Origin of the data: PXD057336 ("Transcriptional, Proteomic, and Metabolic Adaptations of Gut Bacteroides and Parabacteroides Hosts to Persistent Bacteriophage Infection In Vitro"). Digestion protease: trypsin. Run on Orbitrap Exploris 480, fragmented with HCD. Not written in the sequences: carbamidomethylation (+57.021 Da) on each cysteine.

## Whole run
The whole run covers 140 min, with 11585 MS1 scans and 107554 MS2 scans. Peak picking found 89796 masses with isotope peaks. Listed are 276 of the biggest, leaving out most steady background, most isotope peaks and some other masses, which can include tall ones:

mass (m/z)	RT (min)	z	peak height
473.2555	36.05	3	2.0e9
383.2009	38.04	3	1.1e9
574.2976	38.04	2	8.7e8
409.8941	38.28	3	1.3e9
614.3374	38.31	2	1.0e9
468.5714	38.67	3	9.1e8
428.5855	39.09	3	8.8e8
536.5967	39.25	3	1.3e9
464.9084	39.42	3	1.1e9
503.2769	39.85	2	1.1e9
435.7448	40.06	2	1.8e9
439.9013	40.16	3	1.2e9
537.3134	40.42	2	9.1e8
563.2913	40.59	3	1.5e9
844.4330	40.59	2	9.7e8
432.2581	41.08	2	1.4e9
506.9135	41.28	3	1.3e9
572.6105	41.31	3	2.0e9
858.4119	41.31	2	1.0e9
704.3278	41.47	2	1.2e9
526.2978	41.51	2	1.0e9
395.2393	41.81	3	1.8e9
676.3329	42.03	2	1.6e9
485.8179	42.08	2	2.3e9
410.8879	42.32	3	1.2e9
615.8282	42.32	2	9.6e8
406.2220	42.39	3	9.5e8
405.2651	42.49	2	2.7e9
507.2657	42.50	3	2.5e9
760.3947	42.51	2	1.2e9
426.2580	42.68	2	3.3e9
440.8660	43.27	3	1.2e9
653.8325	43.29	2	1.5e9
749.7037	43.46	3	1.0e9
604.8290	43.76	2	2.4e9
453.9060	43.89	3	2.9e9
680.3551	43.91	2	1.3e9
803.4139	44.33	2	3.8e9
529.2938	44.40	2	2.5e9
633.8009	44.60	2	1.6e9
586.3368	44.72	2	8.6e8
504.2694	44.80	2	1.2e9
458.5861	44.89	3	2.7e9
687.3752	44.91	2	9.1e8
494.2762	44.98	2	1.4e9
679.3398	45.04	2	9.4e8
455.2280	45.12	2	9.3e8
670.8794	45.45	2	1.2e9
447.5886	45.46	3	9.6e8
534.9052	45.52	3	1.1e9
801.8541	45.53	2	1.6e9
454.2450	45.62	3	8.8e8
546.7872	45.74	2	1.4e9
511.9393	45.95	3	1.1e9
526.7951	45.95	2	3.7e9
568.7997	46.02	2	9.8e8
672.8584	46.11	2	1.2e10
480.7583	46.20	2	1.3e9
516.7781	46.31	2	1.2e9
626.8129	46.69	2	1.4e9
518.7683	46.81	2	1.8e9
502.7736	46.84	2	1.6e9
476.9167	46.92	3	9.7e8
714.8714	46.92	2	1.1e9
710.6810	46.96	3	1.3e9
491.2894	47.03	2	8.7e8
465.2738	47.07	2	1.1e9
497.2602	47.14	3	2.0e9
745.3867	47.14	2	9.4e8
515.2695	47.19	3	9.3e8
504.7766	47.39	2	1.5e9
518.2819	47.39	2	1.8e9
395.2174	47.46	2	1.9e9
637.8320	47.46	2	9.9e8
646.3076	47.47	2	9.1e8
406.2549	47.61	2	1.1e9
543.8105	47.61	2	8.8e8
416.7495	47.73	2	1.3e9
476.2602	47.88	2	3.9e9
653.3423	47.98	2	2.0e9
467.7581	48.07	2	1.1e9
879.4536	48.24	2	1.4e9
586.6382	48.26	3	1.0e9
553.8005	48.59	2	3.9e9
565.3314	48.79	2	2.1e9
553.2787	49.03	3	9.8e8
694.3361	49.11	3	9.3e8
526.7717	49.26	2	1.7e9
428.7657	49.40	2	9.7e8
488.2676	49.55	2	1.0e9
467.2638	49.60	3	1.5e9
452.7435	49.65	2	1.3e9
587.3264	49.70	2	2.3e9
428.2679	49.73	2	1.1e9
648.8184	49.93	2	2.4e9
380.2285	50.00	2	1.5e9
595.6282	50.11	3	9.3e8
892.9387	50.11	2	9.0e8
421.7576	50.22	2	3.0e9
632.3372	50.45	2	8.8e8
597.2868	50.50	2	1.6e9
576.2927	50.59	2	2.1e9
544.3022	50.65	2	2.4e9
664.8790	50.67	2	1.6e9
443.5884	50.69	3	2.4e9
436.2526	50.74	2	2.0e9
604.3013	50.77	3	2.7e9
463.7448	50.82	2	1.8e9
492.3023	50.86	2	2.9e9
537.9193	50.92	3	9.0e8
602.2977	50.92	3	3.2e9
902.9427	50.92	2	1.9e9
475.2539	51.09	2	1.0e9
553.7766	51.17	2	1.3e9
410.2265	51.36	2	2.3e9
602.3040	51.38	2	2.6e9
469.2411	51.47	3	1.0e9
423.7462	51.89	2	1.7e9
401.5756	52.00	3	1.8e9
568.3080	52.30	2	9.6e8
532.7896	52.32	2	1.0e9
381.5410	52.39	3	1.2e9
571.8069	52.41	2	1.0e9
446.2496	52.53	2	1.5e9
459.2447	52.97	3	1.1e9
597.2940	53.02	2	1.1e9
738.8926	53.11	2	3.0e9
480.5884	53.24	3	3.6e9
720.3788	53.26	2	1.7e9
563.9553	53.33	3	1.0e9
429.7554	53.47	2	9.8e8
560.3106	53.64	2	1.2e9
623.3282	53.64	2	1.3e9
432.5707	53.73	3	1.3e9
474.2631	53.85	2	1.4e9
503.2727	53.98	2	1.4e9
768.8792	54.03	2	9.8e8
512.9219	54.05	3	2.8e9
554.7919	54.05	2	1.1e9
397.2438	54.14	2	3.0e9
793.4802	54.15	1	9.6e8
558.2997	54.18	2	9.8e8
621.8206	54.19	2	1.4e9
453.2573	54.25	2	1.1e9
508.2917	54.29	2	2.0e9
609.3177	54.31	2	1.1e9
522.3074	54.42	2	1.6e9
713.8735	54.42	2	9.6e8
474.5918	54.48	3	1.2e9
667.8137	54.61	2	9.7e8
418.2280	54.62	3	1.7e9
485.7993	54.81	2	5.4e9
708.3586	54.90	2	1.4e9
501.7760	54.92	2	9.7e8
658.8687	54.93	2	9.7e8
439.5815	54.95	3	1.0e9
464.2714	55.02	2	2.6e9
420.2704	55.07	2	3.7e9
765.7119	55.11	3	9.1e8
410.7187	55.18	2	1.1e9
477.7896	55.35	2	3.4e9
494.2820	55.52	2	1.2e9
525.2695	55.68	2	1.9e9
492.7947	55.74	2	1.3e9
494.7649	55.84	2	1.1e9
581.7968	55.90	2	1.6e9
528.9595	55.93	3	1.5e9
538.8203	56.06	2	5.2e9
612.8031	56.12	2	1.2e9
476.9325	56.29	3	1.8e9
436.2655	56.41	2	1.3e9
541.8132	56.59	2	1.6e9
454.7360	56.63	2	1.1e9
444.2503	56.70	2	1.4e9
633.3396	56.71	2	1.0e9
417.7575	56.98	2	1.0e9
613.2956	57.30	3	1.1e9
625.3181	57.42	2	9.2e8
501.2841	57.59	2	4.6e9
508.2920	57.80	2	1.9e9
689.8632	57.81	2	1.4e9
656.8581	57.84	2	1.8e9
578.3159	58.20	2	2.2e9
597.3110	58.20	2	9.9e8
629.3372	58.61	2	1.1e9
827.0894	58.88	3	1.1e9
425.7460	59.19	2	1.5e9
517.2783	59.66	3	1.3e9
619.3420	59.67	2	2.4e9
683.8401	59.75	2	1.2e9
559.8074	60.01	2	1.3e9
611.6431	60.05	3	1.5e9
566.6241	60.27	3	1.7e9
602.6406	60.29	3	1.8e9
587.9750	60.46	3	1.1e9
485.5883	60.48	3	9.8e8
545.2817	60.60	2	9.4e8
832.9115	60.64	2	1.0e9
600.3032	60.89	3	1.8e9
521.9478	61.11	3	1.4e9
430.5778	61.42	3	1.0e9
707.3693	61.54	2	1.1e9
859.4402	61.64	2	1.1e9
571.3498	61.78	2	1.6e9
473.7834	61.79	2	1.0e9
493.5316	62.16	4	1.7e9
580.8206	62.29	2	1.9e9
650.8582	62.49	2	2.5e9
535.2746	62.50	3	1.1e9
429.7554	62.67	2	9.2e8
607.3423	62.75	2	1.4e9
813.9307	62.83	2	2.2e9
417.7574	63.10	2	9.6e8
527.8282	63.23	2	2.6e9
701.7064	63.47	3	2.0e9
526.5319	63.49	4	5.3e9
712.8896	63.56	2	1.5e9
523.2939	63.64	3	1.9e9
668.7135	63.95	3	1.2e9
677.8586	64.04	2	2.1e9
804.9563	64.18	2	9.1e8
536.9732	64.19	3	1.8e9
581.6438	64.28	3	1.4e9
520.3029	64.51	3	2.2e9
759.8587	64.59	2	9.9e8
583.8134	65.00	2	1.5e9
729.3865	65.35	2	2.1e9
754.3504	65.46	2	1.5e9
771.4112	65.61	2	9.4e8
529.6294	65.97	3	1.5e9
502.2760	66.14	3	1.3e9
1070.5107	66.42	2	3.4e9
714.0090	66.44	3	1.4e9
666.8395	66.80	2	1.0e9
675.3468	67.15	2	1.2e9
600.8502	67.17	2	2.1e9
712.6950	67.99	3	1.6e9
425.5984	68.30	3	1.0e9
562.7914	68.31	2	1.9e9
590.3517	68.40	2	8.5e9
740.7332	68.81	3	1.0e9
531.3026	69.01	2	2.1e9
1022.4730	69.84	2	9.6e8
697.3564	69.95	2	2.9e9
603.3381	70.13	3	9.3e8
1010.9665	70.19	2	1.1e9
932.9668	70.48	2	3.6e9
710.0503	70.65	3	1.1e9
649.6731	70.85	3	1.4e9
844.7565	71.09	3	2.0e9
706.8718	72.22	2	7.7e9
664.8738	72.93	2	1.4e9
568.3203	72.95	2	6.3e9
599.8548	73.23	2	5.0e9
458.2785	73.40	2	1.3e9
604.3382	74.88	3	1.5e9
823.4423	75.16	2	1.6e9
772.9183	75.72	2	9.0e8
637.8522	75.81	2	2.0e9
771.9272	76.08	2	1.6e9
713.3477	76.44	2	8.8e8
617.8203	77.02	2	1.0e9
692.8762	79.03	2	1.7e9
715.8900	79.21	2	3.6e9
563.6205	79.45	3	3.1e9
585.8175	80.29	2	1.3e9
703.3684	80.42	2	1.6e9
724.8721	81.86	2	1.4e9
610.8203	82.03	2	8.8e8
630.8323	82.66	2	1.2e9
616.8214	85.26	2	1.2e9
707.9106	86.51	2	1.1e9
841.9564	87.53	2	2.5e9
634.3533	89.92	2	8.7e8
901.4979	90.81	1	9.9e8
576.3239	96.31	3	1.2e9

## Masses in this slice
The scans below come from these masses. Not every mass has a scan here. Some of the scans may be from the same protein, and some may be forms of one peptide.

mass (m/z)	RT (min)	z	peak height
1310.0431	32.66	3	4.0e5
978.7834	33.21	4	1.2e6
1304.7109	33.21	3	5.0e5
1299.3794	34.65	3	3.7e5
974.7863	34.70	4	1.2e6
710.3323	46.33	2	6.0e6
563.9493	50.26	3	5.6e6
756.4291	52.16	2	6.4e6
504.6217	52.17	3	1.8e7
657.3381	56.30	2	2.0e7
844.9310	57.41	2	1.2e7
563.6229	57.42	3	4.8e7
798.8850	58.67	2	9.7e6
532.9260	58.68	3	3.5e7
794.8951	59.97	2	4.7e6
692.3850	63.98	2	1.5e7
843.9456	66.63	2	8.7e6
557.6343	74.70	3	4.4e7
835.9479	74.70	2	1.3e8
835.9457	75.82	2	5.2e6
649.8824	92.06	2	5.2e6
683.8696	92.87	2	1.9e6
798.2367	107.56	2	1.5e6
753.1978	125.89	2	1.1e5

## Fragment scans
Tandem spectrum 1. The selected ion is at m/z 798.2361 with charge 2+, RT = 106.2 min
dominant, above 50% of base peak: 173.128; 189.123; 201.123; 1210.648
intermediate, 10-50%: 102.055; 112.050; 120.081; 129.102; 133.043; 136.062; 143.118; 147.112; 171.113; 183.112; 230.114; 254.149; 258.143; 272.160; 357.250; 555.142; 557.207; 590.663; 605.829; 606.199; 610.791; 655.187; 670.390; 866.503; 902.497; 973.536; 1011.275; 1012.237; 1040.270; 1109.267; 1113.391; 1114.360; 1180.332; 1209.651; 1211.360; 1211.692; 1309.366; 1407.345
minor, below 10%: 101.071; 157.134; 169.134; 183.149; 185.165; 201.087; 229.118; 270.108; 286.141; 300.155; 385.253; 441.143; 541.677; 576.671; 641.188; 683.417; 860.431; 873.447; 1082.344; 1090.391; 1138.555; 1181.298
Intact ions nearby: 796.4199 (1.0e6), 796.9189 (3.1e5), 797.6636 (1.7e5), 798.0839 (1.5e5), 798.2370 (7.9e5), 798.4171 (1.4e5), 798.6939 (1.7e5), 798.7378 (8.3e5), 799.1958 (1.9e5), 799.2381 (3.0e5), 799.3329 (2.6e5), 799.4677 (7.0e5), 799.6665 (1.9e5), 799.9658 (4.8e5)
Peptide call: no reliable match

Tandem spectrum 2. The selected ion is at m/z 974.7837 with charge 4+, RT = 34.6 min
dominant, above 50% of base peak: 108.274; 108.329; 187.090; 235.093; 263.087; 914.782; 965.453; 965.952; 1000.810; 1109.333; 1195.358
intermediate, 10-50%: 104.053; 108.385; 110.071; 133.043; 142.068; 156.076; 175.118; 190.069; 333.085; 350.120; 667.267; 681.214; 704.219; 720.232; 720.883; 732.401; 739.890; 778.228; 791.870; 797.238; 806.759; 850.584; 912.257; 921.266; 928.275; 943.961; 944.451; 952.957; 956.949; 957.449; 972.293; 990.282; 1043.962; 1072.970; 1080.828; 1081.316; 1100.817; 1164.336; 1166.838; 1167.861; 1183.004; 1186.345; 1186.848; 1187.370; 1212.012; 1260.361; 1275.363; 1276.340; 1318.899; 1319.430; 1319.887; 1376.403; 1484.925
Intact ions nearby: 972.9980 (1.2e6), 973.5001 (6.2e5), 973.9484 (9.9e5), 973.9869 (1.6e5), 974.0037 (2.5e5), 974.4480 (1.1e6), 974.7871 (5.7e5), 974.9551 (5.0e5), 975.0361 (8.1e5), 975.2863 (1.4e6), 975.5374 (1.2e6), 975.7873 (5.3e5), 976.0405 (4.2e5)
Peptide call: MMSGGGCSCGCDSCGDGCGDGCGDHDHEGCGCGCNH (99%)
From: Peptidyl-prolyl cis-trans isomerase (DWX27_18920, A0A412P214, Bacteroides intestinalis)
Fragment assignments: 235.093 a2, 1109.333 y20^2+, 1000.810 y18^2+, 914.782 y16^2+, 1195.358 y22^2+, 263.087 b2, 104.053 M immonium, 133.043 C(cam) immonium, 1212.012 y34^3+, 156.076 y1, 1275.363 y23^2+, 1187.370 y10, 1080.828 y19^2+, 921.266 y8, 739.890 y20^3+, 720.232 y12^2+, 1186.848 y22-NH3^2+, 1318.899 y24^2+, 1166.838 y21^2+, 1376.403 y25^2+, 1183.004 y33^3+, 333.085 int(GCD), 797.238 y22^3+, 350.120 b3, 110.071 H immonium, 1100.817 y20-NH3^2+, 778.228 y21^3+, 1484.925 y27^2+, 1260.361 b12, 972.293 y17^2+, 928.275 b9, 1186.345 y22-H2O^2+, 704.219 y6, 850.584 y23^3+, 720.883 y19^3+, 990.282 y27^3+, 681.214 b7

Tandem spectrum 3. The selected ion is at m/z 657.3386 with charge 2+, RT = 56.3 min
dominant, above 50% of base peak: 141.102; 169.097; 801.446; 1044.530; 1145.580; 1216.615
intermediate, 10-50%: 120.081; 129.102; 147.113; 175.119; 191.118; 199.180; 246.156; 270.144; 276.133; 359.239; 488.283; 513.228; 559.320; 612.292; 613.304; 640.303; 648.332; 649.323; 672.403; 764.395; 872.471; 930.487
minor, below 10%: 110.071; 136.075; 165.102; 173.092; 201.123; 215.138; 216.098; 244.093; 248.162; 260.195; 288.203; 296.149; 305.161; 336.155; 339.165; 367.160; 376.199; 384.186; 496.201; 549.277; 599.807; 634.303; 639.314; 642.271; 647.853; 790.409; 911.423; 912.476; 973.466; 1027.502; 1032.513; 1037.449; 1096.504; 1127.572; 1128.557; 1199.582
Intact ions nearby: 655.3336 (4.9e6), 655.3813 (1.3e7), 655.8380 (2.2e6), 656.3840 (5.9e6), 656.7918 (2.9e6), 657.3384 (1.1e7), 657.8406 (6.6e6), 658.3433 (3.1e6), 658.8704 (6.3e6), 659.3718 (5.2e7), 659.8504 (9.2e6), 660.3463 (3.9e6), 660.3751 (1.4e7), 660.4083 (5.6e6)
Peptide call: PATNEELAEIAR (99%)
From: Peptidyl-prolyl cis-trans isomerase (DWX27_18920, A0A412P214, Bacteroides intestinalis)
Fragment assignments: 1145.580 y10, 169.097 b2, 141.102 a2, 801.446 y7, 1216.615 y11, 1044.530 y9, 648.332 precursor-H2O^2+, 672.403 y6, 930.487 y8, 559.320 y5, 175.119 y1, 270.144 b3, 488.283 y4, 359.239 y3, 513.228 b5, 246.156 y2, 216.098 int(TN), 384.186 b4, 642.271 b6, 1027.502 y9-NH3, 912.476 y8-H2O, 173.092 int(AT), 1128.557 y10-NH3, 367.160 b4-NH3, 244.093 int(NE), 1199.582 y11-NH3, 599.807 y11-H2O^2+, 496.201 b5-NH3, 1127.572 y10-H2O

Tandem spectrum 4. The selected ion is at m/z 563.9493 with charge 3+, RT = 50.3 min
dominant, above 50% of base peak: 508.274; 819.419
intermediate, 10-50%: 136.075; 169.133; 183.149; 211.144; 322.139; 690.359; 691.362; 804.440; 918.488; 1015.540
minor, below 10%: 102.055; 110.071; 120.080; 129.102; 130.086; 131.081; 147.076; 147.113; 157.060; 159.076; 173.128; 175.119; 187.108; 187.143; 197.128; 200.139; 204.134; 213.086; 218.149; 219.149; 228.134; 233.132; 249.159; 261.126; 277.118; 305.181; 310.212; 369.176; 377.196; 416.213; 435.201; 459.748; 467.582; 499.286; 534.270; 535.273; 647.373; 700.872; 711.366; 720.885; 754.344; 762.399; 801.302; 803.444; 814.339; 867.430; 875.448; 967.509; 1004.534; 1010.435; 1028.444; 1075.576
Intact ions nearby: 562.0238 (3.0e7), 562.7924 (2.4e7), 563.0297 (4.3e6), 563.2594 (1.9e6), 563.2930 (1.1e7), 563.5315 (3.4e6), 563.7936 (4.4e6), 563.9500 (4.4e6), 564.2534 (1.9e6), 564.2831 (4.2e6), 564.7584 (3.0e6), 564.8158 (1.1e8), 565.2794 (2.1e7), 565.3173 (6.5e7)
Peptide call: SSDPDIATVDTN[Deamidated]GKIR (25%) or MGARYILFMAWMAK at M+1 (15%) or something else (60%)
The evidence is split between these peptides.
From: Ig-like domain-containing protein (DWX27_07910, A0AAQ0RSK7, Bacteroides intestinalis), if the peptide is right
Fragment assignments under the best match: 175.119 y1, 200.139 y3-NH3^2+, 700.872 y13^2+, 1075.576 y10, 1004.534 y9, 147.076 a2, 157.060 b2-H2O, 467.582 y13^3+

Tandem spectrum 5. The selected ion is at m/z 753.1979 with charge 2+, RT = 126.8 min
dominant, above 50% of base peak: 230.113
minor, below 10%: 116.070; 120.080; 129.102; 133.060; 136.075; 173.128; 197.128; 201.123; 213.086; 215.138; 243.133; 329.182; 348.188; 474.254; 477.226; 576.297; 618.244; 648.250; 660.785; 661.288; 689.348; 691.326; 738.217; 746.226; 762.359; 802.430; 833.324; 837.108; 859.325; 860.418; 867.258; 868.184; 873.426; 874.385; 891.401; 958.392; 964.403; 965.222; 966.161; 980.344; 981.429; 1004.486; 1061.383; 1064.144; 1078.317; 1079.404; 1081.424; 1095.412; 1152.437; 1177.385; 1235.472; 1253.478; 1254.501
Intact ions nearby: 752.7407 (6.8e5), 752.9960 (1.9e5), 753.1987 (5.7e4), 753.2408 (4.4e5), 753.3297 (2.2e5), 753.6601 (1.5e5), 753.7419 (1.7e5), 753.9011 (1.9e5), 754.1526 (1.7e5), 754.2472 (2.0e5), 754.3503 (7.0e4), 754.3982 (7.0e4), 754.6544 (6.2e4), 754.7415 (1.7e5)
Peptide call: not identified
Seems to contain ions of: YDTMHGQFDGTIEADVENSK/3 at m/z 753.00, with 348.188 y3, 576.297 y5, 691.326 y6, 762.359 y7, 833.324 b7, 891.401 y8, 1004.486 y9, 1152.437 b10

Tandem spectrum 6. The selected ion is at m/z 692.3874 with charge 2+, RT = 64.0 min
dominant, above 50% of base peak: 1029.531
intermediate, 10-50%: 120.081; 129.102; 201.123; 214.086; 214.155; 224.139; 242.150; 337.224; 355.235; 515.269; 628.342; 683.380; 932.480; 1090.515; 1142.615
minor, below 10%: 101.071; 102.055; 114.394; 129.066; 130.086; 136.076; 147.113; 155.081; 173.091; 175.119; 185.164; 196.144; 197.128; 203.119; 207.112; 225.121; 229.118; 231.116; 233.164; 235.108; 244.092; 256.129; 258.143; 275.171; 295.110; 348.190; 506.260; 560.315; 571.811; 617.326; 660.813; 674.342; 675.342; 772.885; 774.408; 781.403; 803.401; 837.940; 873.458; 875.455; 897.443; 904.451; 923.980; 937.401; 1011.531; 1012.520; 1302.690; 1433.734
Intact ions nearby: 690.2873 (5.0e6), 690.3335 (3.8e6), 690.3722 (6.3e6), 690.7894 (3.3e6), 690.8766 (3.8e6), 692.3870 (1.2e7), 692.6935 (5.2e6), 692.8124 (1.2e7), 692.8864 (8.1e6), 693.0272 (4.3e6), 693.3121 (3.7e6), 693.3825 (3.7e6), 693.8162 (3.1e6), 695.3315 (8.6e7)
Peptide call: QILPGTVDNASLR (90%)
From: Ig-like domain-containing protein (DWX27_07910, A0AAQ0RSK7, Bacteroides intestinalis)
Fragment assignments: 1029.531 y10, 242.150 b2, 515.269 y10^2+, 214.155 a2, 201.123 int(TV), 1142.615 y11, 683.380 precursor-H2O^2+, 355.235 b3, 337.224 b3-H2O, 224.139 b2-H2O, 932.480 y9, 571.811 y11^2+, 560.315 y5, 675.342 y6, 506.260 y10-H2O^2+, 175.119 y1, 774.408 y7, 101.071 a1, 875.455 y8, 256.129 int(PGT), 225.121 b2-NH3, 155.081 int(PG), 258.143 int(GTV)
Another precursor seems to contribute: FM[Oxidation]GETWDQVQK/2 at m/z 692.81, with 147.113 y1, 275.171 y2, 295.110 b2, 617.326 y5, 803.401 y6, 904.451 y7, 1090.515 y9

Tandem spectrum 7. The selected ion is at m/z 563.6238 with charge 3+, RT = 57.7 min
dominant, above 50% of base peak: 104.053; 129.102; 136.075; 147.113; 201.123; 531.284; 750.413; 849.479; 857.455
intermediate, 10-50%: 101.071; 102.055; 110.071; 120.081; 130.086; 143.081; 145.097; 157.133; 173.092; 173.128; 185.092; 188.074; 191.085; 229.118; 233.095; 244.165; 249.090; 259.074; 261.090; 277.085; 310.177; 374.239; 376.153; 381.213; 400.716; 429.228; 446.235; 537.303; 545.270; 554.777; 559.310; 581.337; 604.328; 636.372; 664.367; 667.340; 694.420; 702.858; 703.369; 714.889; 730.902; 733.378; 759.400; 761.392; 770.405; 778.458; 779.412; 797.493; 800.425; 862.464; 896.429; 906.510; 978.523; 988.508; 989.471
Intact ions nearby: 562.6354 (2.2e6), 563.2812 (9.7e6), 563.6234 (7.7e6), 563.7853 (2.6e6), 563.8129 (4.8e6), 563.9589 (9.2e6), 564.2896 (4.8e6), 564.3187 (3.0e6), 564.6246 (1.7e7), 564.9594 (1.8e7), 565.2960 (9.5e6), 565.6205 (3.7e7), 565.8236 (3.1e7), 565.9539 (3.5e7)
Peptide call: METVENKYITVAYK (99%)
From: Peptidyl-prolyl cis-trans isomerase (DWX27_18920, A0A412P214, Bacteroides intestinalis)
Fragment assignments: 129.102 y1-H2O, 136.075 Y immonium, 147.113 y1, 104.053 M immonium, 233.095 a2, 714.889 y12^2+, 130.086 y1-NH3, 310.177 y2, 779.412 y13^2+, 261.090 b2, 664.367 y11^2+, 581.337 y5, 554.777 b9^2+, 694.420 y6, 381.213 y3, 770.405 y13-H2O^2+, 102.055 E immonium
Another precursor seems to contribute: M[Oxidation]EVNVYNIK/2 at m/z 563.28, with 277.085 b2, 374.239 y3, 376.153 b3, 537.303 y4, 636.372 y5, 750.413 y6, 849.479 y7, 978.523 y8

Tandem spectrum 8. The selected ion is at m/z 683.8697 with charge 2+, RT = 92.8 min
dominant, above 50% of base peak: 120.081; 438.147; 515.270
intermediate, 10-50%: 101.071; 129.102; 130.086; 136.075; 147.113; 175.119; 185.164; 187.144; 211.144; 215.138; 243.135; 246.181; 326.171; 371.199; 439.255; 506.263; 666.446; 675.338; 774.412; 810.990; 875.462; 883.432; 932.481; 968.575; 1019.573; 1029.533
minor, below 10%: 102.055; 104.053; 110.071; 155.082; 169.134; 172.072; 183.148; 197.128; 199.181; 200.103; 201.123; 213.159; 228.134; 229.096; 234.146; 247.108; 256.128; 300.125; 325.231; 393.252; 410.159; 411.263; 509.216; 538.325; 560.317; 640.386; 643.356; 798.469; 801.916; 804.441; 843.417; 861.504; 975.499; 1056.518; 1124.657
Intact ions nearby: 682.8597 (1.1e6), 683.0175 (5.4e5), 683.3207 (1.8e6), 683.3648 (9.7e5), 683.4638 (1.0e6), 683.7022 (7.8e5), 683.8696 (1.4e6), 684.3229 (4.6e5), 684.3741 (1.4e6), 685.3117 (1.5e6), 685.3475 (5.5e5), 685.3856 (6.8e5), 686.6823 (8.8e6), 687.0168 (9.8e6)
Relative to scan 6, the neutral mass is about 17.04 Da lighter. Shared peaks include that scan's y1, y5, y6, y7, y8, y9, y10 and y10^2+.
Peptide call: [Gln->pyro-Glu]-QILPGTVDNASLR (99%)
From: Ig-like domain-containing protein (DWX27_07910, A0AAQ0RSK7, Bacteroides intestinalis)
Fragment assignments: 515.270 y10^2+, 506.263 y10-H2O^2+, 1029.533 y10, 175.119 y1, 675.338 y6, 932.481 y9, 774.412 y7, 101.071 Q immonium, 875.462 y8, 256.128 int(PGT), 560.317 y5, 197.128 a2

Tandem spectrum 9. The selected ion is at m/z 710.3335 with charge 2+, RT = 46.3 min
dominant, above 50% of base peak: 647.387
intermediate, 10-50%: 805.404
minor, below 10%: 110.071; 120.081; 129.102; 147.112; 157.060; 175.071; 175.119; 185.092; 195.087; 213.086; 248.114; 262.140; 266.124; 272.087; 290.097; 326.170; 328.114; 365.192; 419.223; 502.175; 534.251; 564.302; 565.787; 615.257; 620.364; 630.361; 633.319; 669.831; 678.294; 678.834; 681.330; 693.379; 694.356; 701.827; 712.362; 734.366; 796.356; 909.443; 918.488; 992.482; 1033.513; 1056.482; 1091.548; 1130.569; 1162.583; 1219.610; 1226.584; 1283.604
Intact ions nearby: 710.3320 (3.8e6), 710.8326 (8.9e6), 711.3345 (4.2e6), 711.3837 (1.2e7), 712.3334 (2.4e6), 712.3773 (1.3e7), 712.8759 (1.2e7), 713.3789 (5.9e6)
Peptide call: SSDPDIATVDTNGK (99%)
From: Ig-like domain-containing protein (DWX27_07910, A0AAQ0RSK7, Bacteroides intestinalis)
Fragment assignments: 805.404 y8, 734.366 y7, 565.787 y11^2+, 1130.569 y11, 129.102 y1-H2O, 272.087 b3-H2O, 328.114 int(DPD), 534.251 y5, 918.488 y9, 1033.513 y10, 147.112 y1, 326.170 int(PDI), 633.319 y6, 290.097 b3, 157.060 b2-H2O, 419.223 y4, 615.257 b6, 502.175 b5, 175.071 b2
Another precursor seems to contribute: HGAVM[Oxidation]IDNSSAFR/2 at m/z 710.84, with 175.119 y1, 195.087 b2, 266.124 b3, 365.192 b4, 681.330 y6, 796.356 y7, 909.443 y8, 1056.482 y9, 1226.584 y11, 1283.604 y12

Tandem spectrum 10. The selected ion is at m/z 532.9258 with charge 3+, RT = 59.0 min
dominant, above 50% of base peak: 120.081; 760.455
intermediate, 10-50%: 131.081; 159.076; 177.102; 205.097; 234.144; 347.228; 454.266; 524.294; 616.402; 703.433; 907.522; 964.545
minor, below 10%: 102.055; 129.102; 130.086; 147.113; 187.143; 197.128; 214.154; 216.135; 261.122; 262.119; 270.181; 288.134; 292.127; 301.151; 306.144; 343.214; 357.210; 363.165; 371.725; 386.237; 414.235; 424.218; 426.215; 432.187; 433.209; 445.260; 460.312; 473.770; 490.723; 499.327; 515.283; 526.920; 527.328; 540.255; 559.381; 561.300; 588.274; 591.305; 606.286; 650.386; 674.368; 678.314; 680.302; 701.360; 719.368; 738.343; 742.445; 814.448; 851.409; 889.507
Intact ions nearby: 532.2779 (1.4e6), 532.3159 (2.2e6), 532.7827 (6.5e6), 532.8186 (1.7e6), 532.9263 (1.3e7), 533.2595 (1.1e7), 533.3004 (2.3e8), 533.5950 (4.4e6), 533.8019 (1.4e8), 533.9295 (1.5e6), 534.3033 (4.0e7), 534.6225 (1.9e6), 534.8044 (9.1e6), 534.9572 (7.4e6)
Peptide call: QIFEVDGKFDNER (90%)
From: Peptidyl-prolyl cis-trans isomerase (DWX27_18920, A0A412P214, Bacteroides intestinalis)
Fragment assignments: 120.081 F immonium, 680.302 y5, 301.151 int(DGK), 678.314 y11^2+, 433.209 y7^2+, 540.255 y9^2+, 526.920 precursor-H2O^3+, 102.055 E immonium, 214.154 a2, 490.723 y8^2+
Another precursor seems to contribute: TGFGSGVIISK/2 at m/z 533.30, with 147.113 y1, 159.076 b2, 234.144 y2, 306.144 b3, 347.228 y3, 363.165 b4, 460.312 y4, 559.381 y5, 606.286 b7, 616.402 y6, 703.433 y7, 719.368 b8, 760.455 y8, 907.522 y9, 964.545 y10

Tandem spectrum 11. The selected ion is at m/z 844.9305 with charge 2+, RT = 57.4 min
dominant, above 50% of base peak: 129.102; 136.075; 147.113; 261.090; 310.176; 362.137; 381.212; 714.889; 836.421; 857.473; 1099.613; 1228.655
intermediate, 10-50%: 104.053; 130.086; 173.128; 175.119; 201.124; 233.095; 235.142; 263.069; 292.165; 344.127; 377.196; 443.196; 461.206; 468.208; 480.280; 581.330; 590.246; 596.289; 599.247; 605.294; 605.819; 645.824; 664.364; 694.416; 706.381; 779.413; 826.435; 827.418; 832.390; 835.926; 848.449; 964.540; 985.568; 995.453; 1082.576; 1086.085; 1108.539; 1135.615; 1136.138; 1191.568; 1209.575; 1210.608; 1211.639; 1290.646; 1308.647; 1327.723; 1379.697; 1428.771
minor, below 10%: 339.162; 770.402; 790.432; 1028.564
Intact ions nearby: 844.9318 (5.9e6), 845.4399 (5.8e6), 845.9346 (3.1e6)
Same neutral mass as scan 7, at another charge and at about the same time. Recurring here: that scan's y1, y2, y3, y5, y6, y11^2+, y12^2+ and y13^2+.
Peptide call: METVENKYITVAYK (99%)
From: Peptidyl-prolyl cis-trans isomerase (DWX27_18920, A0A412P214, Bacteroides intestinalis)
Fragment assignments: 310.176 y2, 714.889 y12^2+, 1228.655 y10, 381.212 y3, 147.113 y1, 362.137 b3, 261.090 b2, 129.102 y1-H2O, 1099.613 y9, 857.473 y7, 136.075 Y immonium, 836.421 precursor-NH3^2+, 581.330 y5, 233.095 a2, 344.127 b3-H2O, 835.926 precursor-H2O^2+, 443.196 b4-H2O, 1428.771 y12, 779.413 y13^2+, 104.053 M immonium, 130.086 y1-NH3, 1108.539 b9, 985.568 y8, 694.416 y6, 995.453 b8, 1327.723 y11, 1379.697 b12, 1209.575 b10, 664.364 y11^2+, 480.280 y4, 173.128 int(TV-CO), 201.124 int(TV), 596.289 b10-H2O^2+, 461.206 b4, 1308.647 b11, 1191.568 b10-H2O, 590.246 b5, 1082.576 y9-NH3, 706.381 y12-NH3^2+, 645.824 b11-H2O^2+, 1211.639 y10-NH3, 832.390 b7, 1290.646 b11-H2O, 292.165 y2-H2O, 605.294 b10^2+, 770.402 y13-H2O^2+

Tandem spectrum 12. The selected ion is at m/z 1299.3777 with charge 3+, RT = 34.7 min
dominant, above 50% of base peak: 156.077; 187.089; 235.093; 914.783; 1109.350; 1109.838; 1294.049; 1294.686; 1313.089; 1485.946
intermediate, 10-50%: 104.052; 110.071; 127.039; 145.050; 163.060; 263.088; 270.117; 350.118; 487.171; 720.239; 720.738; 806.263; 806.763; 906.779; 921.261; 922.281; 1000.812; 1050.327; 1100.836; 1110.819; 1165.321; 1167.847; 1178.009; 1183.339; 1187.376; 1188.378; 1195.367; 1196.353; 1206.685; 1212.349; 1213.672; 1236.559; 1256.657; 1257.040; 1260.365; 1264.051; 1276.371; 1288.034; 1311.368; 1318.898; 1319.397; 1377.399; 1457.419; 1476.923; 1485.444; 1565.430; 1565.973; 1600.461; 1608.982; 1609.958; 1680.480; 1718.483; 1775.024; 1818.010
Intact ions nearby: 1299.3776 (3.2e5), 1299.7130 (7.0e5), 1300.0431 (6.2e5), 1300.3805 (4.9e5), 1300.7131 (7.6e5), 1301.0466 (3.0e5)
Same neutral mass as scan 2, in a different charge state and at about the same time. The peaks in common include scan 2's y8, y10, y12^2+, y16^2+, y18^2+, y20^2+, y22^2+ and y24^2+.
Peptide call: MMSGGGCSCGCDSCGDGCGDGCGDHDHEGCGCGCNH (90%)
From: Peptidyl-prolyl cis-trans isomerase (DWX27_18920, A0A412P214, Bacteroides intestinalis)
Fragment assignments: 235.093 a2, 914.783 y16^2+, 156.077 y1, 1109.350 y20^2+, 1319.397 y24^2+ M+1, 104.052 M immonium, 263.088 b2, 921.261 y8, 1188.378 y10 M+1, 110.071 H immonium, 1187.376 y10, 806.763 y14^2+ M+1, 720.738 y12^2+ M+1, 720.239 y12^2+, 1000.812 y18^2+, 1195.367 y22^2+, 1260.365 b12, 1050.327 y9, 1100.836 y20-NH3^2+, 1318.898 y24^2+, 487.171 y4, 1718.483 b17-H2O, 806.263 y14^2+, 350.118 b3, 270.117 y2

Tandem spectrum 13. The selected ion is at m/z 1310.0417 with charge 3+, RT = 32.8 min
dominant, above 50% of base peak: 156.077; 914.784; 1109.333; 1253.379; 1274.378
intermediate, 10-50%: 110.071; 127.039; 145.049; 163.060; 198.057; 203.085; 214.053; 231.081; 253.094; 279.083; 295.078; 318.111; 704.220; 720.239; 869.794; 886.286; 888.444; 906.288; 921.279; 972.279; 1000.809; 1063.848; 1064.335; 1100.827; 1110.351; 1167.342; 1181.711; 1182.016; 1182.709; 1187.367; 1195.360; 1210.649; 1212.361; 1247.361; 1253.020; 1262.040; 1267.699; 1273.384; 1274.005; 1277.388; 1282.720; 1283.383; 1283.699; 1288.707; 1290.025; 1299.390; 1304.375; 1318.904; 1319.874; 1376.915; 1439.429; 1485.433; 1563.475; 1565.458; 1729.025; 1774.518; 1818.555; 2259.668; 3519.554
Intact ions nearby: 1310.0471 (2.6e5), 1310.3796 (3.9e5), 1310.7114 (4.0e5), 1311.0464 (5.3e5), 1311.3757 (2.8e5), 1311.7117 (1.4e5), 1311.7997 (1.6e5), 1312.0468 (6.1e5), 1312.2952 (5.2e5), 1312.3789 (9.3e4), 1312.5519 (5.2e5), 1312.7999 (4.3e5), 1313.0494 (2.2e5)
Relative to scan 12, the neutral mass is about 31.99 Da heavier. Recurring here: that scan's y8, y10, y12^2+, y16^2+, y18^2+, y20^2+, y22^2+ and y24^2+. Shifted by that mass: that scan's b2 to 295.078.
Peptide call: M[Oxidation]M[Oxidation]SGGGCSCGCDSCGDGCGDGCGDHDHEGCGCGCNH (90%)
From: Peptidyl-prolyl cis-trans isomerase (DWX27_18920, A0A412P214, Bacteroides intestinalis)
Fragment assignments: 1109.333 y20^2+, 914.784 y16^2+, 156.077 y1, 1288.707 precursor-CH4SO^3+, 1318.904 y24^2+, 295.078 b2, 110.071 H immonium, 720.239 y12^2+, 1195.360 y22^2+, 704.220 y6, 1304.375 precursor-NH3^3+, 921.279 y8, 906.288 y16-NH3^2+, 1187.367 y10, 1100.827 y20-NH3^2+, 1000.809 y18^2+, 886.286 y15^2+, 253.094 y2-NH3, 318.111 b3-CH4SO, 231.081 b2-CH4SO

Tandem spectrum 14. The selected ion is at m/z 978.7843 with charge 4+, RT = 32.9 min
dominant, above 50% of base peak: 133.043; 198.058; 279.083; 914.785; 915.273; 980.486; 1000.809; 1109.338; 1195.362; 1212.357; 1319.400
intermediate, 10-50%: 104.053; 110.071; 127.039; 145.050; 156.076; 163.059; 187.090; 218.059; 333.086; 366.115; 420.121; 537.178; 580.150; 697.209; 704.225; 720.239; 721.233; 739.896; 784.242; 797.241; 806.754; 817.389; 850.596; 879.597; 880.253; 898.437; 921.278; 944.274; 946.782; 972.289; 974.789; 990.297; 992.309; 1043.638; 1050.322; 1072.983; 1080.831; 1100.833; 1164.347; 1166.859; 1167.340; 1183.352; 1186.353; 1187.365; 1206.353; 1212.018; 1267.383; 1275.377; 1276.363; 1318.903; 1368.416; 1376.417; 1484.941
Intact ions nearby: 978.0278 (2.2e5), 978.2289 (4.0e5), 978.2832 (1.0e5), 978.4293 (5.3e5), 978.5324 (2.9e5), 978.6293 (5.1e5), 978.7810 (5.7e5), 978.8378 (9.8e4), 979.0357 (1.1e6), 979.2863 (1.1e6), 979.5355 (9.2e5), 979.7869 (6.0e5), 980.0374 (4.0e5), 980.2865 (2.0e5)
Relative to scan 13, this peptide measures about 16.00 Da lighter. The peaks in common include that scan's y8, y10, y12^2+, y16^2+, y18^2+, y20^2+, y22^2+ and y24^2+. Shifted by that mass: that scan's b2 to 279.083.
Peptide call: M[Oxidation]MSGGGCSCGCDSCGDGCGDGCGDHDHEGCGCGCNH (65%) or MM[Oxidation]SGGGCSCGCDSCGDGCGDGCGDHDHEGCGCGCNH (30%)
Localization is not certain.
From: Peptidyl-prolyl cis-trans isomerase (DWX27_18920, A0A412P214, Bacteroides intestinalis)
Fragment assignments under the best match: 1000.809 y18^2+, 1109.338 y20^2+, 133.043 C(cam) immonium, 1195.362 y22^2+, 279.083 b2, 914.785 y16^2+, 1212.357 b12-CH4SO, 1319.400 y24^2+ M+1, 1276.363 b12, 156.076 y1, 1187.365 y10, 697.209 b7, 1275.377 y23^2+, 972.289 y17^2+, 1080.831 y19^2+, 739.896 y20^3+, 104.053 M immonium, 879.597 y24^3+, 333.086 int(GCD), 1186.353 y22-H2O^2+, 1166.859 y21^2+, 921.278 y8, 1376.417 y25^2+, 1484.941 y27^2+, 784.242 b8, 1318.903 y24^2+, 110.071 H immonium, 1100.833 y20-NH3^2+, 944.274 b9, 1212.018 y34^3+, 366.115 b3, 797.241 y22^3+, 1050.322 y9, 850.596 y23^3+, 990.297 y27^3+, 992.309 y18-NH3^2+, 720.239 y12^2+, 218.059 int(GC), 420.121 int(GCDS), 537.178 b6, 704.225 y6, 1043.638 y28^3+

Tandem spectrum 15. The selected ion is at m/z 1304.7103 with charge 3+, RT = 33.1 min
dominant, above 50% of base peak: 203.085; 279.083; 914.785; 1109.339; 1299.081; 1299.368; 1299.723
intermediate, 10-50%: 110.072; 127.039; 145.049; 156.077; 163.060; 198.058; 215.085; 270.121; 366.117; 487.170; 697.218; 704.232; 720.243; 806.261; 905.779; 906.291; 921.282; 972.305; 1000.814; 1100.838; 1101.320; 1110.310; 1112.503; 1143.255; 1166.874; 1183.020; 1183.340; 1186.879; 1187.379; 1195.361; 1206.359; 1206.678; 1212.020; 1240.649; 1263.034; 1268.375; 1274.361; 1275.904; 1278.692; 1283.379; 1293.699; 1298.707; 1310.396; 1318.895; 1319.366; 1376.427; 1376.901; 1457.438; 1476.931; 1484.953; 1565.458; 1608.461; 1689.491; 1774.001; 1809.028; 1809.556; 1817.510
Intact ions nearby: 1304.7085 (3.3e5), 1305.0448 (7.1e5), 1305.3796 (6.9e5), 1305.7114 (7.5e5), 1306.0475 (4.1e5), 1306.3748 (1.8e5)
Compared with scan 13, this peptide measures about 15.99 Da lighter. The peaks in common include that scan's y8, y10, y12^2+, y16^2+, y18^2+, y20^2+, y22^2+ and y24^2+. Shifted by that mass: scan 13's b2 to 279.083.
Peptide call: MM[Oxidation]SGGGCSCGCDSCGDGCGDGCGDHDHEGCGCGCNH (60%) or M[Oxidation]MSGGGCSCGCDSCGDGCGDGCGDHDHEGCGCGCNH (40%)
Localization is not certain.
From: Peptidyl-prolyl cis-trans isomerase (DWX27_18920, A0A412P214, Bacteroides intestinalis)
Fragment assignments under the best match: 914.785 y16^2+, 1109.339 y20^2+, 279.083 b2, 156.077 y1, 1318.895 y24^2+, 1283.379 precursor-CH4SO^3+, 1000.814 y18^2+, 1187.379 y10, 1817.510 y34^2+, 720.243 y12^2+, 1195.361 y22^2+, 806.261 y14^2+, 921.282 y8, 704.232 y6, 1310.396 y24-NH3^2+, 1212.020 y34^3+, 1376.427 y25^2+, 1484.953 y27^2+, 1298.707 precursor-H2O^3+, 1608.461 y29^2+, 1183.020 y33^3+, 1100.838 y20-NH3^2+, 366.117 b3, 110.072 H immonium, 1774.001 y33^2+, 487.170 y4, 697.218 b7, 215.085 b2-CH4SO, 1809.028 y34-NH3^2+, 905.779 y16-H2O^2+, 270.121 y2, 972.305 y17^2+

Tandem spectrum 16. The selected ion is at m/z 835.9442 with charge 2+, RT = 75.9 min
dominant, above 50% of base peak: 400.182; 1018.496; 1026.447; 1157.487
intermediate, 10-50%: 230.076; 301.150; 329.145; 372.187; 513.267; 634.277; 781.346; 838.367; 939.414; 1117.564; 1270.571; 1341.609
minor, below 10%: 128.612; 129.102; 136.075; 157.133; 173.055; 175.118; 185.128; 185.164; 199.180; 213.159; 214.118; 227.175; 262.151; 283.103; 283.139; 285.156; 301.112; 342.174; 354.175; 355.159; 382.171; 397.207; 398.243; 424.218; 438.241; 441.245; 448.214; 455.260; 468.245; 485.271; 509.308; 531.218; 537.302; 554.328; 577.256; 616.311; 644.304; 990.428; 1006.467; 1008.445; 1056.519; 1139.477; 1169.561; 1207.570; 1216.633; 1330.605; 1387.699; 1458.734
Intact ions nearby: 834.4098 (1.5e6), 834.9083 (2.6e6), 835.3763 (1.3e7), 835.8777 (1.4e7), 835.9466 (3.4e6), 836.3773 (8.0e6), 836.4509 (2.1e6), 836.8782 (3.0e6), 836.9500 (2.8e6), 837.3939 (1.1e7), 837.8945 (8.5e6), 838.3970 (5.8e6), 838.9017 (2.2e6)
Peptide call: IVAGNVVPLMTSEGQR (90%)
From: Peptidyl-prolyl cis-trans isomerase (DWX27_18920, A0A412P214, Bacteroides intestinalis)
Fragment assignments: 1018.496 y9, 1117.564 y10, 554.328 b6, 185.164 a2, 213.159 b2, 1458.734 y14, 537.302 b6-NH3, 175.118 y1, 1216.633 y11, 1387.699 y13, 455.260 b5
Another precursor seems to contribute: DGGVAIMSTGFGEGESR/2 at m/z 835.38, with 173.055 b2, 230.076 b3, 262.151 y2, 329.145 b4, 400.182 b5, 448.214 y4, 513.267 b6, 577.256 y5, 634.277 y6, 644.304 b7, 781.346 y7, 838.367 y8, 939.414 y9, 1026.447 y10, 1157.487 y11, 1270.571 y12, 1341.609 y13

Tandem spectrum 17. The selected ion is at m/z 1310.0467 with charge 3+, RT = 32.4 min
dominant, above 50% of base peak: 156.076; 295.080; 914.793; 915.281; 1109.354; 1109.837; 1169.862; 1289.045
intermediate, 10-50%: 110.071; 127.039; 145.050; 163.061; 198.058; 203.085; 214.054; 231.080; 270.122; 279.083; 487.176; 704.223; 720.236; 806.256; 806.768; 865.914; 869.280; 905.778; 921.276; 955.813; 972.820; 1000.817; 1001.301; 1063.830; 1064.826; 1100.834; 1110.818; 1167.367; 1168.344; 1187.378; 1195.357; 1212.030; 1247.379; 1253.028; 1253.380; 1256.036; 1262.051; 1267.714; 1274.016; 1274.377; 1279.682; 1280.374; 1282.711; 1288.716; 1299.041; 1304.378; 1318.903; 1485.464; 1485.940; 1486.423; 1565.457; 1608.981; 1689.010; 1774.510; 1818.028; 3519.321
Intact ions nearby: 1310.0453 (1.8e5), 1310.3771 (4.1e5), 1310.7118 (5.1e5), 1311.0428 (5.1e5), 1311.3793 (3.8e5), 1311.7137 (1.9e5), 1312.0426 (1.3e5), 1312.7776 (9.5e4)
The same precursor as scan 13 and at about the same time. Shared peaks include scan 13's y8, y10, y12^2+, y16^2+, y18^2+, y20^2+, y22^2+ and y24^2+.
Peptide call: M[Oxidation]M[Oxidation]SGGGCSCGCDSCGDGCGDGCGDHDHEGCGCGCNH (90%)
From: Peptidyl-prolyl cis-trans isomerase (DWX27_18920, A0A412P214, Bacteroides intestinalis)
Fragment assignments: 914.793 y16^2+, 1289.045 precursor-CH4SO^3+ M+1, 1109.354 y20^2+, 156.076 y1, 295.080 b2, 720.236 y12^2+, 1304.378 precursor-NH3^3+, 1187.378 y10, 1318.903 y24^2+, 921.276 y8, 1288.716 precursor-CH4SO^3+, 1195.357 y22^2+, 231.080 b2-CH4SO, 1000.817 y18^2+, 110.071 H immonium, 806.256 y14^2+, 704.223 y6, 487.176 y4, 270.122 y2, 905.778 y16-H2O^2+, 1212.030 y34^3+, 1100.834 y20-NH3^2+

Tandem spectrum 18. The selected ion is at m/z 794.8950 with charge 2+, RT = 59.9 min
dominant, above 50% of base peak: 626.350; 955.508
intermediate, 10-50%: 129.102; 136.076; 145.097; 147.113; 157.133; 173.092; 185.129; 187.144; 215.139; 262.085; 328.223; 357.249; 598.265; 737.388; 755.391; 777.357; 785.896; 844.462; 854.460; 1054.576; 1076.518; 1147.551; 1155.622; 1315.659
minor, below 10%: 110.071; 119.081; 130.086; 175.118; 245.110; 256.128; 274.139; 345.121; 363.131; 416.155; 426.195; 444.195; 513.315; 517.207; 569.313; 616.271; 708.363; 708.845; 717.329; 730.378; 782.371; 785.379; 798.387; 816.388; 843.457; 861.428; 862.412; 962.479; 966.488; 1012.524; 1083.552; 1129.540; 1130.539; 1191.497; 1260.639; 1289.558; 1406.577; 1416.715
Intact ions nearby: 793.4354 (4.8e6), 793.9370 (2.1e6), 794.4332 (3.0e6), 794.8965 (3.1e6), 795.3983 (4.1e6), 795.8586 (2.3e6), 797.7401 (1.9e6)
Peptide call: TATCTVTVEPGDPLK (99%)
From: Ig-like domain-containing protein (DWX27_07910, A0AAQ0RSK7, Bacteroides intestinalis)
Fragment assignments: 955.508 y9, 626.350 y6, 1054.576 y10, 1155.622 y11, 755.391 y7, 357.249 y3, 854.460 y8, 173.092 b2, 129.102 y1-H2O, 147.113 y1, 262.085 int(TC), 785.896 precursor-H2O^2+, 1315.659 y12, 737.388 y7-H2O, 145.097 a2, 517.207 b5-H2O, 274.139 b3, 616.271 b6-H2O, 569.313 y11-H2O^2+, 345.121 int(TCT-H2O), 416.155 b4-H2O, 816.388 b8-H2O, 363.131 int(TCT), 717.329 b7-H2O, 256.128 b3-H2O, 130.086 y1-NH3

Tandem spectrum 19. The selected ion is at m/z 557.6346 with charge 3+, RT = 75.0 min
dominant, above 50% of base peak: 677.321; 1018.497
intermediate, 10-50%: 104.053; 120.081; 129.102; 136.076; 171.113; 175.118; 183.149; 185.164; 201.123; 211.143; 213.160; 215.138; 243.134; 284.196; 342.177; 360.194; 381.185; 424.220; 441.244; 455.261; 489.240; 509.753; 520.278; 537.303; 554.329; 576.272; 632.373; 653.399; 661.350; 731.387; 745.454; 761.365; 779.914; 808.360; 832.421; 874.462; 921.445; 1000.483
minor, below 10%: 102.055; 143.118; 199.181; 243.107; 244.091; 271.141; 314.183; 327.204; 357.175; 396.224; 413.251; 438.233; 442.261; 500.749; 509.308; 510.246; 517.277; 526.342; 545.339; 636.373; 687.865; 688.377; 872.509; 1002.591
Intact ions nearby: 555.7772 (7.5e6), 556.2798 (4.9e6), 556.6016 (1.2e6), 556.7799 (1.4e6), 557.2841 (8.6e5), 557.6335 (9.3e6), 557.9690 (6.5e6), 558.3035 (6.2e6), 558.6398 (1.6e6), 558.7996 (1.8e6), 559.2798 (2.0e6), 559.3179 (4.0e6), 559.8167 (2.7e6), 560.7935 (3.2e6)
The same neutral mass as scan 16, at another charge. Shared peaks include scan 16's b2, b5, b6, y1 and y9.
Peptide call: IVAGNVVPLMTSEGQR (99%)
From: Peptidyl-prolyl cis-trans isomerase (DWX27_18920, A0A412P214, Bacteroides intestinalis)
Fragment assignments: 1018.497 y9, 677.321 y6, 808.360 y7, 554.329 b6, 185.164 a2, 183.149 int(PL-CO), 342.177 int(VAGN), 104.053 M immonium, 576.272 y5, 211.143 int(PL), 455.261 b5, 213.160 b2, 509.753 y9^2+, 537.303 b6-NH3, 284.196 b3, 921.445 y8, 1000.483 y9-H2O, 653.399 b7, 171.113 int(VA), 489.240 y4, 175.118 y1, 143.118 int(VA-CO), 243.107 int(AGN), 636.373 b7-NH3, 438.233 b5-NH3, 102.055 E immonium, 271.141 int(GNV), 500.749 y9-H2O^2+

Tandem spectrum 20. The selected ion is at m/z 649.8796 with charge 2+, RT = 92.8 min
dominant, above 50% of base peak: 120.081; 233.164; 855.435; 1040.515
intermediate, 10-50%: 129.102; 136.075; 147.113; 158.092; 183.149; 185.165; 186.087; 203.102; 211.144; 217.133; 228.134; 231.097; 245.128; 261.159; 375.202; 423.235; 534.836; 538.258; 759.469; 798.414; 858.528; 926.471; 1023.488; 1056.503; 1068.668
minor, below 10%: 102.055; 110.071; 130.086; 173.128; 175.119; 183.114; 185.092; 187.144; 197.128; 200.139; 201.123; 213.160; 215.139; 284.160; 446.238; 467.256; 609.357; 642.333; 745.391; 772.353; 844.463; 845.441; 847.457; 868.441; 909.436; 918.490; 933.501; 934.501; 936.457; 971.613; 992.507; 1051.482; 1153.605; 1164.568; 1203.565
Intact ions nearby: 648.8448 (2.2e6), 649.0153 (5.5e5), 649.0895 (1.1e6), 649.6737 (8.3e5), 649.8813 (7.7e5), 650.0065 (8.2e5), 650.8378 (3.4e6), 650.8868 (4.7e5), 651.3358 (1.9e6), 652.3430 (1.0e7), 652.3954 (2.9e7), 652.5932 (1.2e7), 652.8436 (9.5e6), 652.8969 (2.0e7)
Peptide call: TEPLVDLAVLTK (90%)
From: Ig-like domain-containing protein (DWX27_07910, A0AAQ0RSK7, Bacteroides intestinalis)
Fragment assignments: 534.836 y10^2+, 129.102 y1-H2O, 858.528 y8, 203.102 a2, 1068.668 y10, 147.113 y1, 231.097 b2, 102.055 E immonium, 971.613 y9, 130.086 y1-NH3
Another precursor seems to contribute: FLNAGFIDTFR/2 at m/z 650.84, with 175.119 y1, 261.159 b2, 375.202 b3, 423.235 y3, 446.238 b4, 538.258 y4, 798.414 y6, 855.435 y7, 926.471 y8, 1040.515 y9, 1153.605 y10

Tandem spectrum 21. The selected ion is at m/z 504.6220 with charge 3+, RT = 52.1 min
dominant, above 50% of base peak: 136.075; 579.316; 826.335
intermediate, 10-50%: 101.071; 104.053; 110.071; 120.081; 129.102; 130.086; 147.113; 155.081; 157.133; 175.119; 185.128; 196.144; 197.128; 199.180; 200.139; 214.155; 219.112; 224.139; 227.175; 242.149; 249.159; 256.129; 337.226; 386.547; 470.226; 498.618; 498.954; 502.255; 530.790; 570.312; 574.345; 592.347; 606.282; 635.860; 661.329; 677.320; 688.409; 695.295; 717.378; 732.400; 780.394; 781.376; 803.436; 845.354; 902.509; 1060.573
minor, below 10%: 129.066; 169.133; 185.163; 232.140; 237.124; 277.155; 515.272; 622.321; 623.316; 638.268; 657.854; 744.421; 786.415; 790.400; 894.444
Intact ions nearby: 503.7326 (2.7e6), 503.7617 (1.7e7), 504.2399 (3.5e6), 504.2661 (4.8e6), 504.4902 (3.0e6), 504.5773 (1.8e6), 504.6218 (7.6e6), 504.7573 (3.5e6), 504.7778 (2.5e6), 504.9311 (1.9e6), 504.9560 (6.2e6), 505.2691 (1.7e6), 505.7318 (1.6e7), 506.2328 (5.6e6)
Compared with scan 6, this peptide measures about 128.08 Da heavier. Shared peaks include that scan's b2. Moved by the same mass, divided by the ion's charge: scan 6's y5 to 688.409 (y6 here), y6 to 803.436 (y7 here), y7 to 902.509 (y8 here), y9 to 1060.573 (y10 here), y10^2+ to 579.316 (y11^2+ here).
Peptide call: QILPGTVDNASLRK (99%)
From: Ig-like domain-containing protein (DWX27_07910, A0AAQ0RSK7, Bacteroides intestinalis)
Fragment assignments: 579.316 y11^2+, 803.436 y7, 214.155 a2, 129.102 y1-H2O, 386.547 y11^3+, 688.409 y6, 101.071 a1, 635.860 y12^2+, 147.113 y1, 570.312 y11-H2O^2+, 242.149 b2, 530.790 y10^2+, 200.139 y3-NH3^2+, 592.347 b6-H2O, 337.226 b3-H2O, 498.954 precursor-H2O^3+ M+1, 1060.573 y10, 470.226 int(PGTVD), 224.139 b2-H2O, 256.129 int(PGT), 130.086 y1-NH3, 902.509 y8, 498.618 precursor-H2O^3+, 786.415 y7-NH3

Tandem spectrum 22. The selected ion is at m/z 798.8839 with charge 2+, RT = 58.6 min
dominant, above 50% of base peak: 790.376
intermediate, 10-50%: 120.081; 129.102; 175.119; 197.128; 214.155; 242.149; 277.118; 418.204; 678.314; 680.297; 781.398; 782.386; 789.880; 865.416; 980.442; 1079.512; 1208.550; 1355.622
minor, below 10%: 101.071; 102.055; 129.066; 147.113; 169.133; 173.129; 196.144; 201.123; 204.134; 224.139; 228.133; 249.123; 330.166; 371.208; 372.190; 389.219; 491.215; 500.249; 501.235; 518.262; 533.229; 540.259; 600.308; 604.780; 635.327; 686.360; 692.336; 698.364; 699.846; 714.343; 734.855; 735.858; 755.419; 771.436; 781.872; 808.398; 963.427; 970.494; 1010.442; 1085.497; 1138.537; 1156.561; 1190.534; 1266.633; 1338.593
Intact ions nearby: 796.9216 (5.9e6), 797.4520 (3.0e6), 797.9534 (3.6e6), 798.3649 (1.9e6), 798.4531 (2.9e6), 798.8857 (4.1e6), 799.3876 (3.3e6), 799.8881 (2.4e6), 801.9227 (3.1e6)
The same neutral mass as scan 10, in a different charge state and at about the same time. Shared peaks include scan 10's y5, y9^2+ and y11^2+.
Peptide call: QIFEVDGKFDNER (99%)
From: Peptidyl-prolyl cis-trans isomerase (DWX27_18920, A0A412P214, Bacteroides intestinalis)
Fragment assignments: 790.376 precursor-NH3^2+, 214.155 a2, 789.880 precursor-H2O^2+, 980.442 y8, 1355.622 y11, 865.416 y7, 1079.512 y9, 120.081 F immonium, 678.314 y11^2+, 242.149 b2, 1208.550 y10, 277.118 int(FE), 680.297 y5, 418.204 y3, 175.119 y1, 372.190 b3-NH3, 501.235 b4-NH3, 224.139 b2-H2O, 518.262 b4, 500.249 b4-H2O, 540.259 y9^2+, 389.219 b3, 533.229 y4, 604.780 y10^2+, 714.343 b6-H2O, 101.071 a1, 371.208 b3-H2O, 734.855 y12^2+, 808.398 y6, 102.055 E immonium, 1338.593 y11-NH3, 249.123 int(FE-CO), 600.308 b5-NH3, 491.215 int(FEVD), 1190.534 y10-H2O

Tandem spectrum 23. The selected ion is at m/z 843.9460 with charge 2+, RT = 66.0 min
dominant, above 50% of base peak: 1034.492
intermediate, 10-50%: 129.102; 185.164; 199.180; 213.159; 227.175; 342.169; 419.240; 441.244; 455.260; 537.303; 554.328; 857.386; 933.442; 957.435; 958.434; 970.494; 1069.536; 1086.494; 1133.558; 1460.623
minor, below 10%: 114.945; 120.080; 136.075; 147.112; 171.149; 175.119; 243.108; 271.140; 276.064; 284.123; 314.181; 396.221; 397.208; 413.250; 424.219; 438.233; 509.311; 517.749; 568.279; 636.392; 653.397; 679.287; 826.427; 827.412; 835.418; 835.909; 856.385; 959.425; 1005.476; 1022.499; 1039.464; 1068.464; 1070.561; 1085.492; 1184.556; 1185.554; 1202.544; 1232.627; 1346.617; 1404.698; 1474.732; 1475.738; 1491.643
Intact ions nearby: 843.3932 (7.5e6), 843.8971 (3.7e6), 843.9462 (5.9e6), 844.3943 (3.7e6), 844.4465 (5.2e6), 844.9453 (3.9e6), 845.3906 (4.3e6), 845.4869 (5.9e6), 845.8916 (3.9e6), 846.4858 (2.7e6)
Relative to scan 19, this peptide measures about 16.00 Da heavier. Recurring here: that scan's b2, b5, b6, b7 and y1. Moved by the same mass, divided by the ion's charge: scan 19's y9 to 1034.492, y9^2+ to 517.749.
Peptide call: IVAGNVVPLM[Oxidation]TSEGQR (90%)
From: Peptidyl-prolyl cis-trans isomerase (DWX27_18920, A0A412P214, Bacteroides intestinalis)
Fragment assignments: 1034.492 y9, 970.494 y9-CH4SO, 1133.558 y10, 554.328 b6, 185.164 a2, 537.303 b6-NH3, 213.159 b2, 455.260 b5, 438.233 b5-NH3, 517.749 y9^2+, 175.119 y1, 1475.738 y14 M+1, 1232.627 y11, 243.108 int(AGN), 1474.732 y14, 271.140 int(GNV), 653.397 b7
Another precursor seems to contribute: ILDCVQTGYM[Oxidation]LNDK/2 at m/z 843.39, with 147.112 y1, 227.175 b2, 856.385 y7, 957.435 y8, 1085.492 y9, 1184.556 y10

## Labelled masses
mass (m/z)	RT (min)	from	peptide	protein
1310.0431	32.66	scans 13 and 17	M[Oxidation]M[Oxidation]SGGGCSCGCDSCGDGCGDGCGDHDHEGCGCGCNH	Peptidyl-prolyl cis-trans isomerase (A0A412P214)
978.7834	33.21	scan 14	M[Oxidation]MSGGGCSCGCDSCGDGCGDGCGDHDHEGCGCGCNH (site uncertain)	Peptidyl-prolyl cis-trans isomerase (A0A412P214)
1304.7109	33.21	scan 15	MM[Oxidation]SGGGCSCGCDSCGDGCGDGCGDHDHEGCGCGCNH (site uncertain)	Peptidyl-prolyl cis-trans isomerase (A0A412P214)
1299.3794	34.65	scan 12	MMSGGGCSCGCDSCGDGCGDGCGDHDHEGCGCGCNH	Peptidyl-prolyl cis-trans isomerase (A0A412P214)
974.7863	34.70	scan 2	MMSGGGCSCGCDSCGDGCGDGCGDHDHEGCGCGCNH	Peptidyl-prolyl cis-trans isomerase (A0A412P214)
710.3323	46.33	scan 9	SSDPDIATVDTNGK	Ig-like domain-containing protein (A0AAQ0RSK7)
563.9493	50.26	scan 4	SSDPDIATVDTN[Deamidated]GKIR (only a guess)	Ig-like domain-containing protein (A0AAQ0RSK7), if the peptide is right
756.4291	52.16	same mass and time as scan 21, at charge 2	QILPGTVDNASLRK	Ig-like domain-containing protein (A0AAQ0RSK7)
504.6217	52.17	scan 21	QILPGTVDNASLRK	Ig-like domain-containing protein (A0AAQ0RSK7)
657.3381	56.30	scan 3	PATNEELAEIAR	Peptidyl-prolyl cis-trans isomerase (A0A412P214)
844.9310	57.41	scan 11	METVENKYITVAYK	Peptidyl-prolyl cis-trans isomerase (A0A412P214)
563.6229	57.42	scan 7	METVENKYITVAYK	Peptidyl-prolyl cis-trans isomerase (A0A412P214)
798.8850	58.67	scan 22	QIFEVDGKFDNER	Peptidyl-prolyl cis-trans isomerase (A0A412P214)
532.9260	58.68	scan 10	QIFEVDGKFDNER	Peptidyl-prolyl cis-trans isomerase (A0A412P214)
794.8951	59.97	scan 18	TATCTVTVEPGDPLK	Ig-like domain-containing protein (A0AAQ0RSK7)
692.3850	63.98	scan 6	QILPGTVDNASLR	Ig-like domain-containing protein (A0AAQ0RSK7)
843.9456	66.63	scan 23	IVAGNVVPLM[Oxidation]TSEGQR	Peptidyl-prolyl cis-trans isomerase (A0A412P214)
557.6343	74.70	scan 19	IVAGNVVPLMTSEGQR	Peptidyl-prolyl cis-trans isomerase (A0A412P214)
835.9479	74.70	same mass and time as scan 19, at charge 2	IVAGNVVPLMTSEGQR	Peptidyl-prolyl cis-trans isomerase (A0A412P214)
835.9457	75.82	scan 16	IVAGNVVPLMTSEGQR	Peptidyl-prolyl cis-trans isomerase (A0A412P214)
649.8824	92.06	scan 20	TEPLVDLAVLTK	Ig-like domain-containing protein (A0AAQ0RSK7)
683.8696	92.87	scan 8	[Gln->pyro-Glu]-QILPGTVDNASLR	Ig-like domain-containing protein (A0AAQ0RSK7)
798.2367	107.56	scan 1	unknown	-
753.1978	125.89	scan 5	unknown	-

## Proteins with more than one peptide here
- Scans 2, 3, 7, 10, 11, 12, 13, 14, 15, 16, 17, 19, 22 and 23: 5 peptides of Peptidyl-prolyl cis-trans isomerase (DWX27_18920, A0A412P214, Bacteroides intestinalis). These scans cover residues 1-14, 85-113 and 150-197 of its 197 residues.
- Scans 6, 8, 9, 18, 20 and 21: 5 peptides of Ig-like domain-containing protein (DWX27_07910, A0AAQ0RSK7, Bacteroides intestinalis). These scans cover residues 70-83, 104-118 and 357-382 of its 488 residues. Scan 4 may belong here too.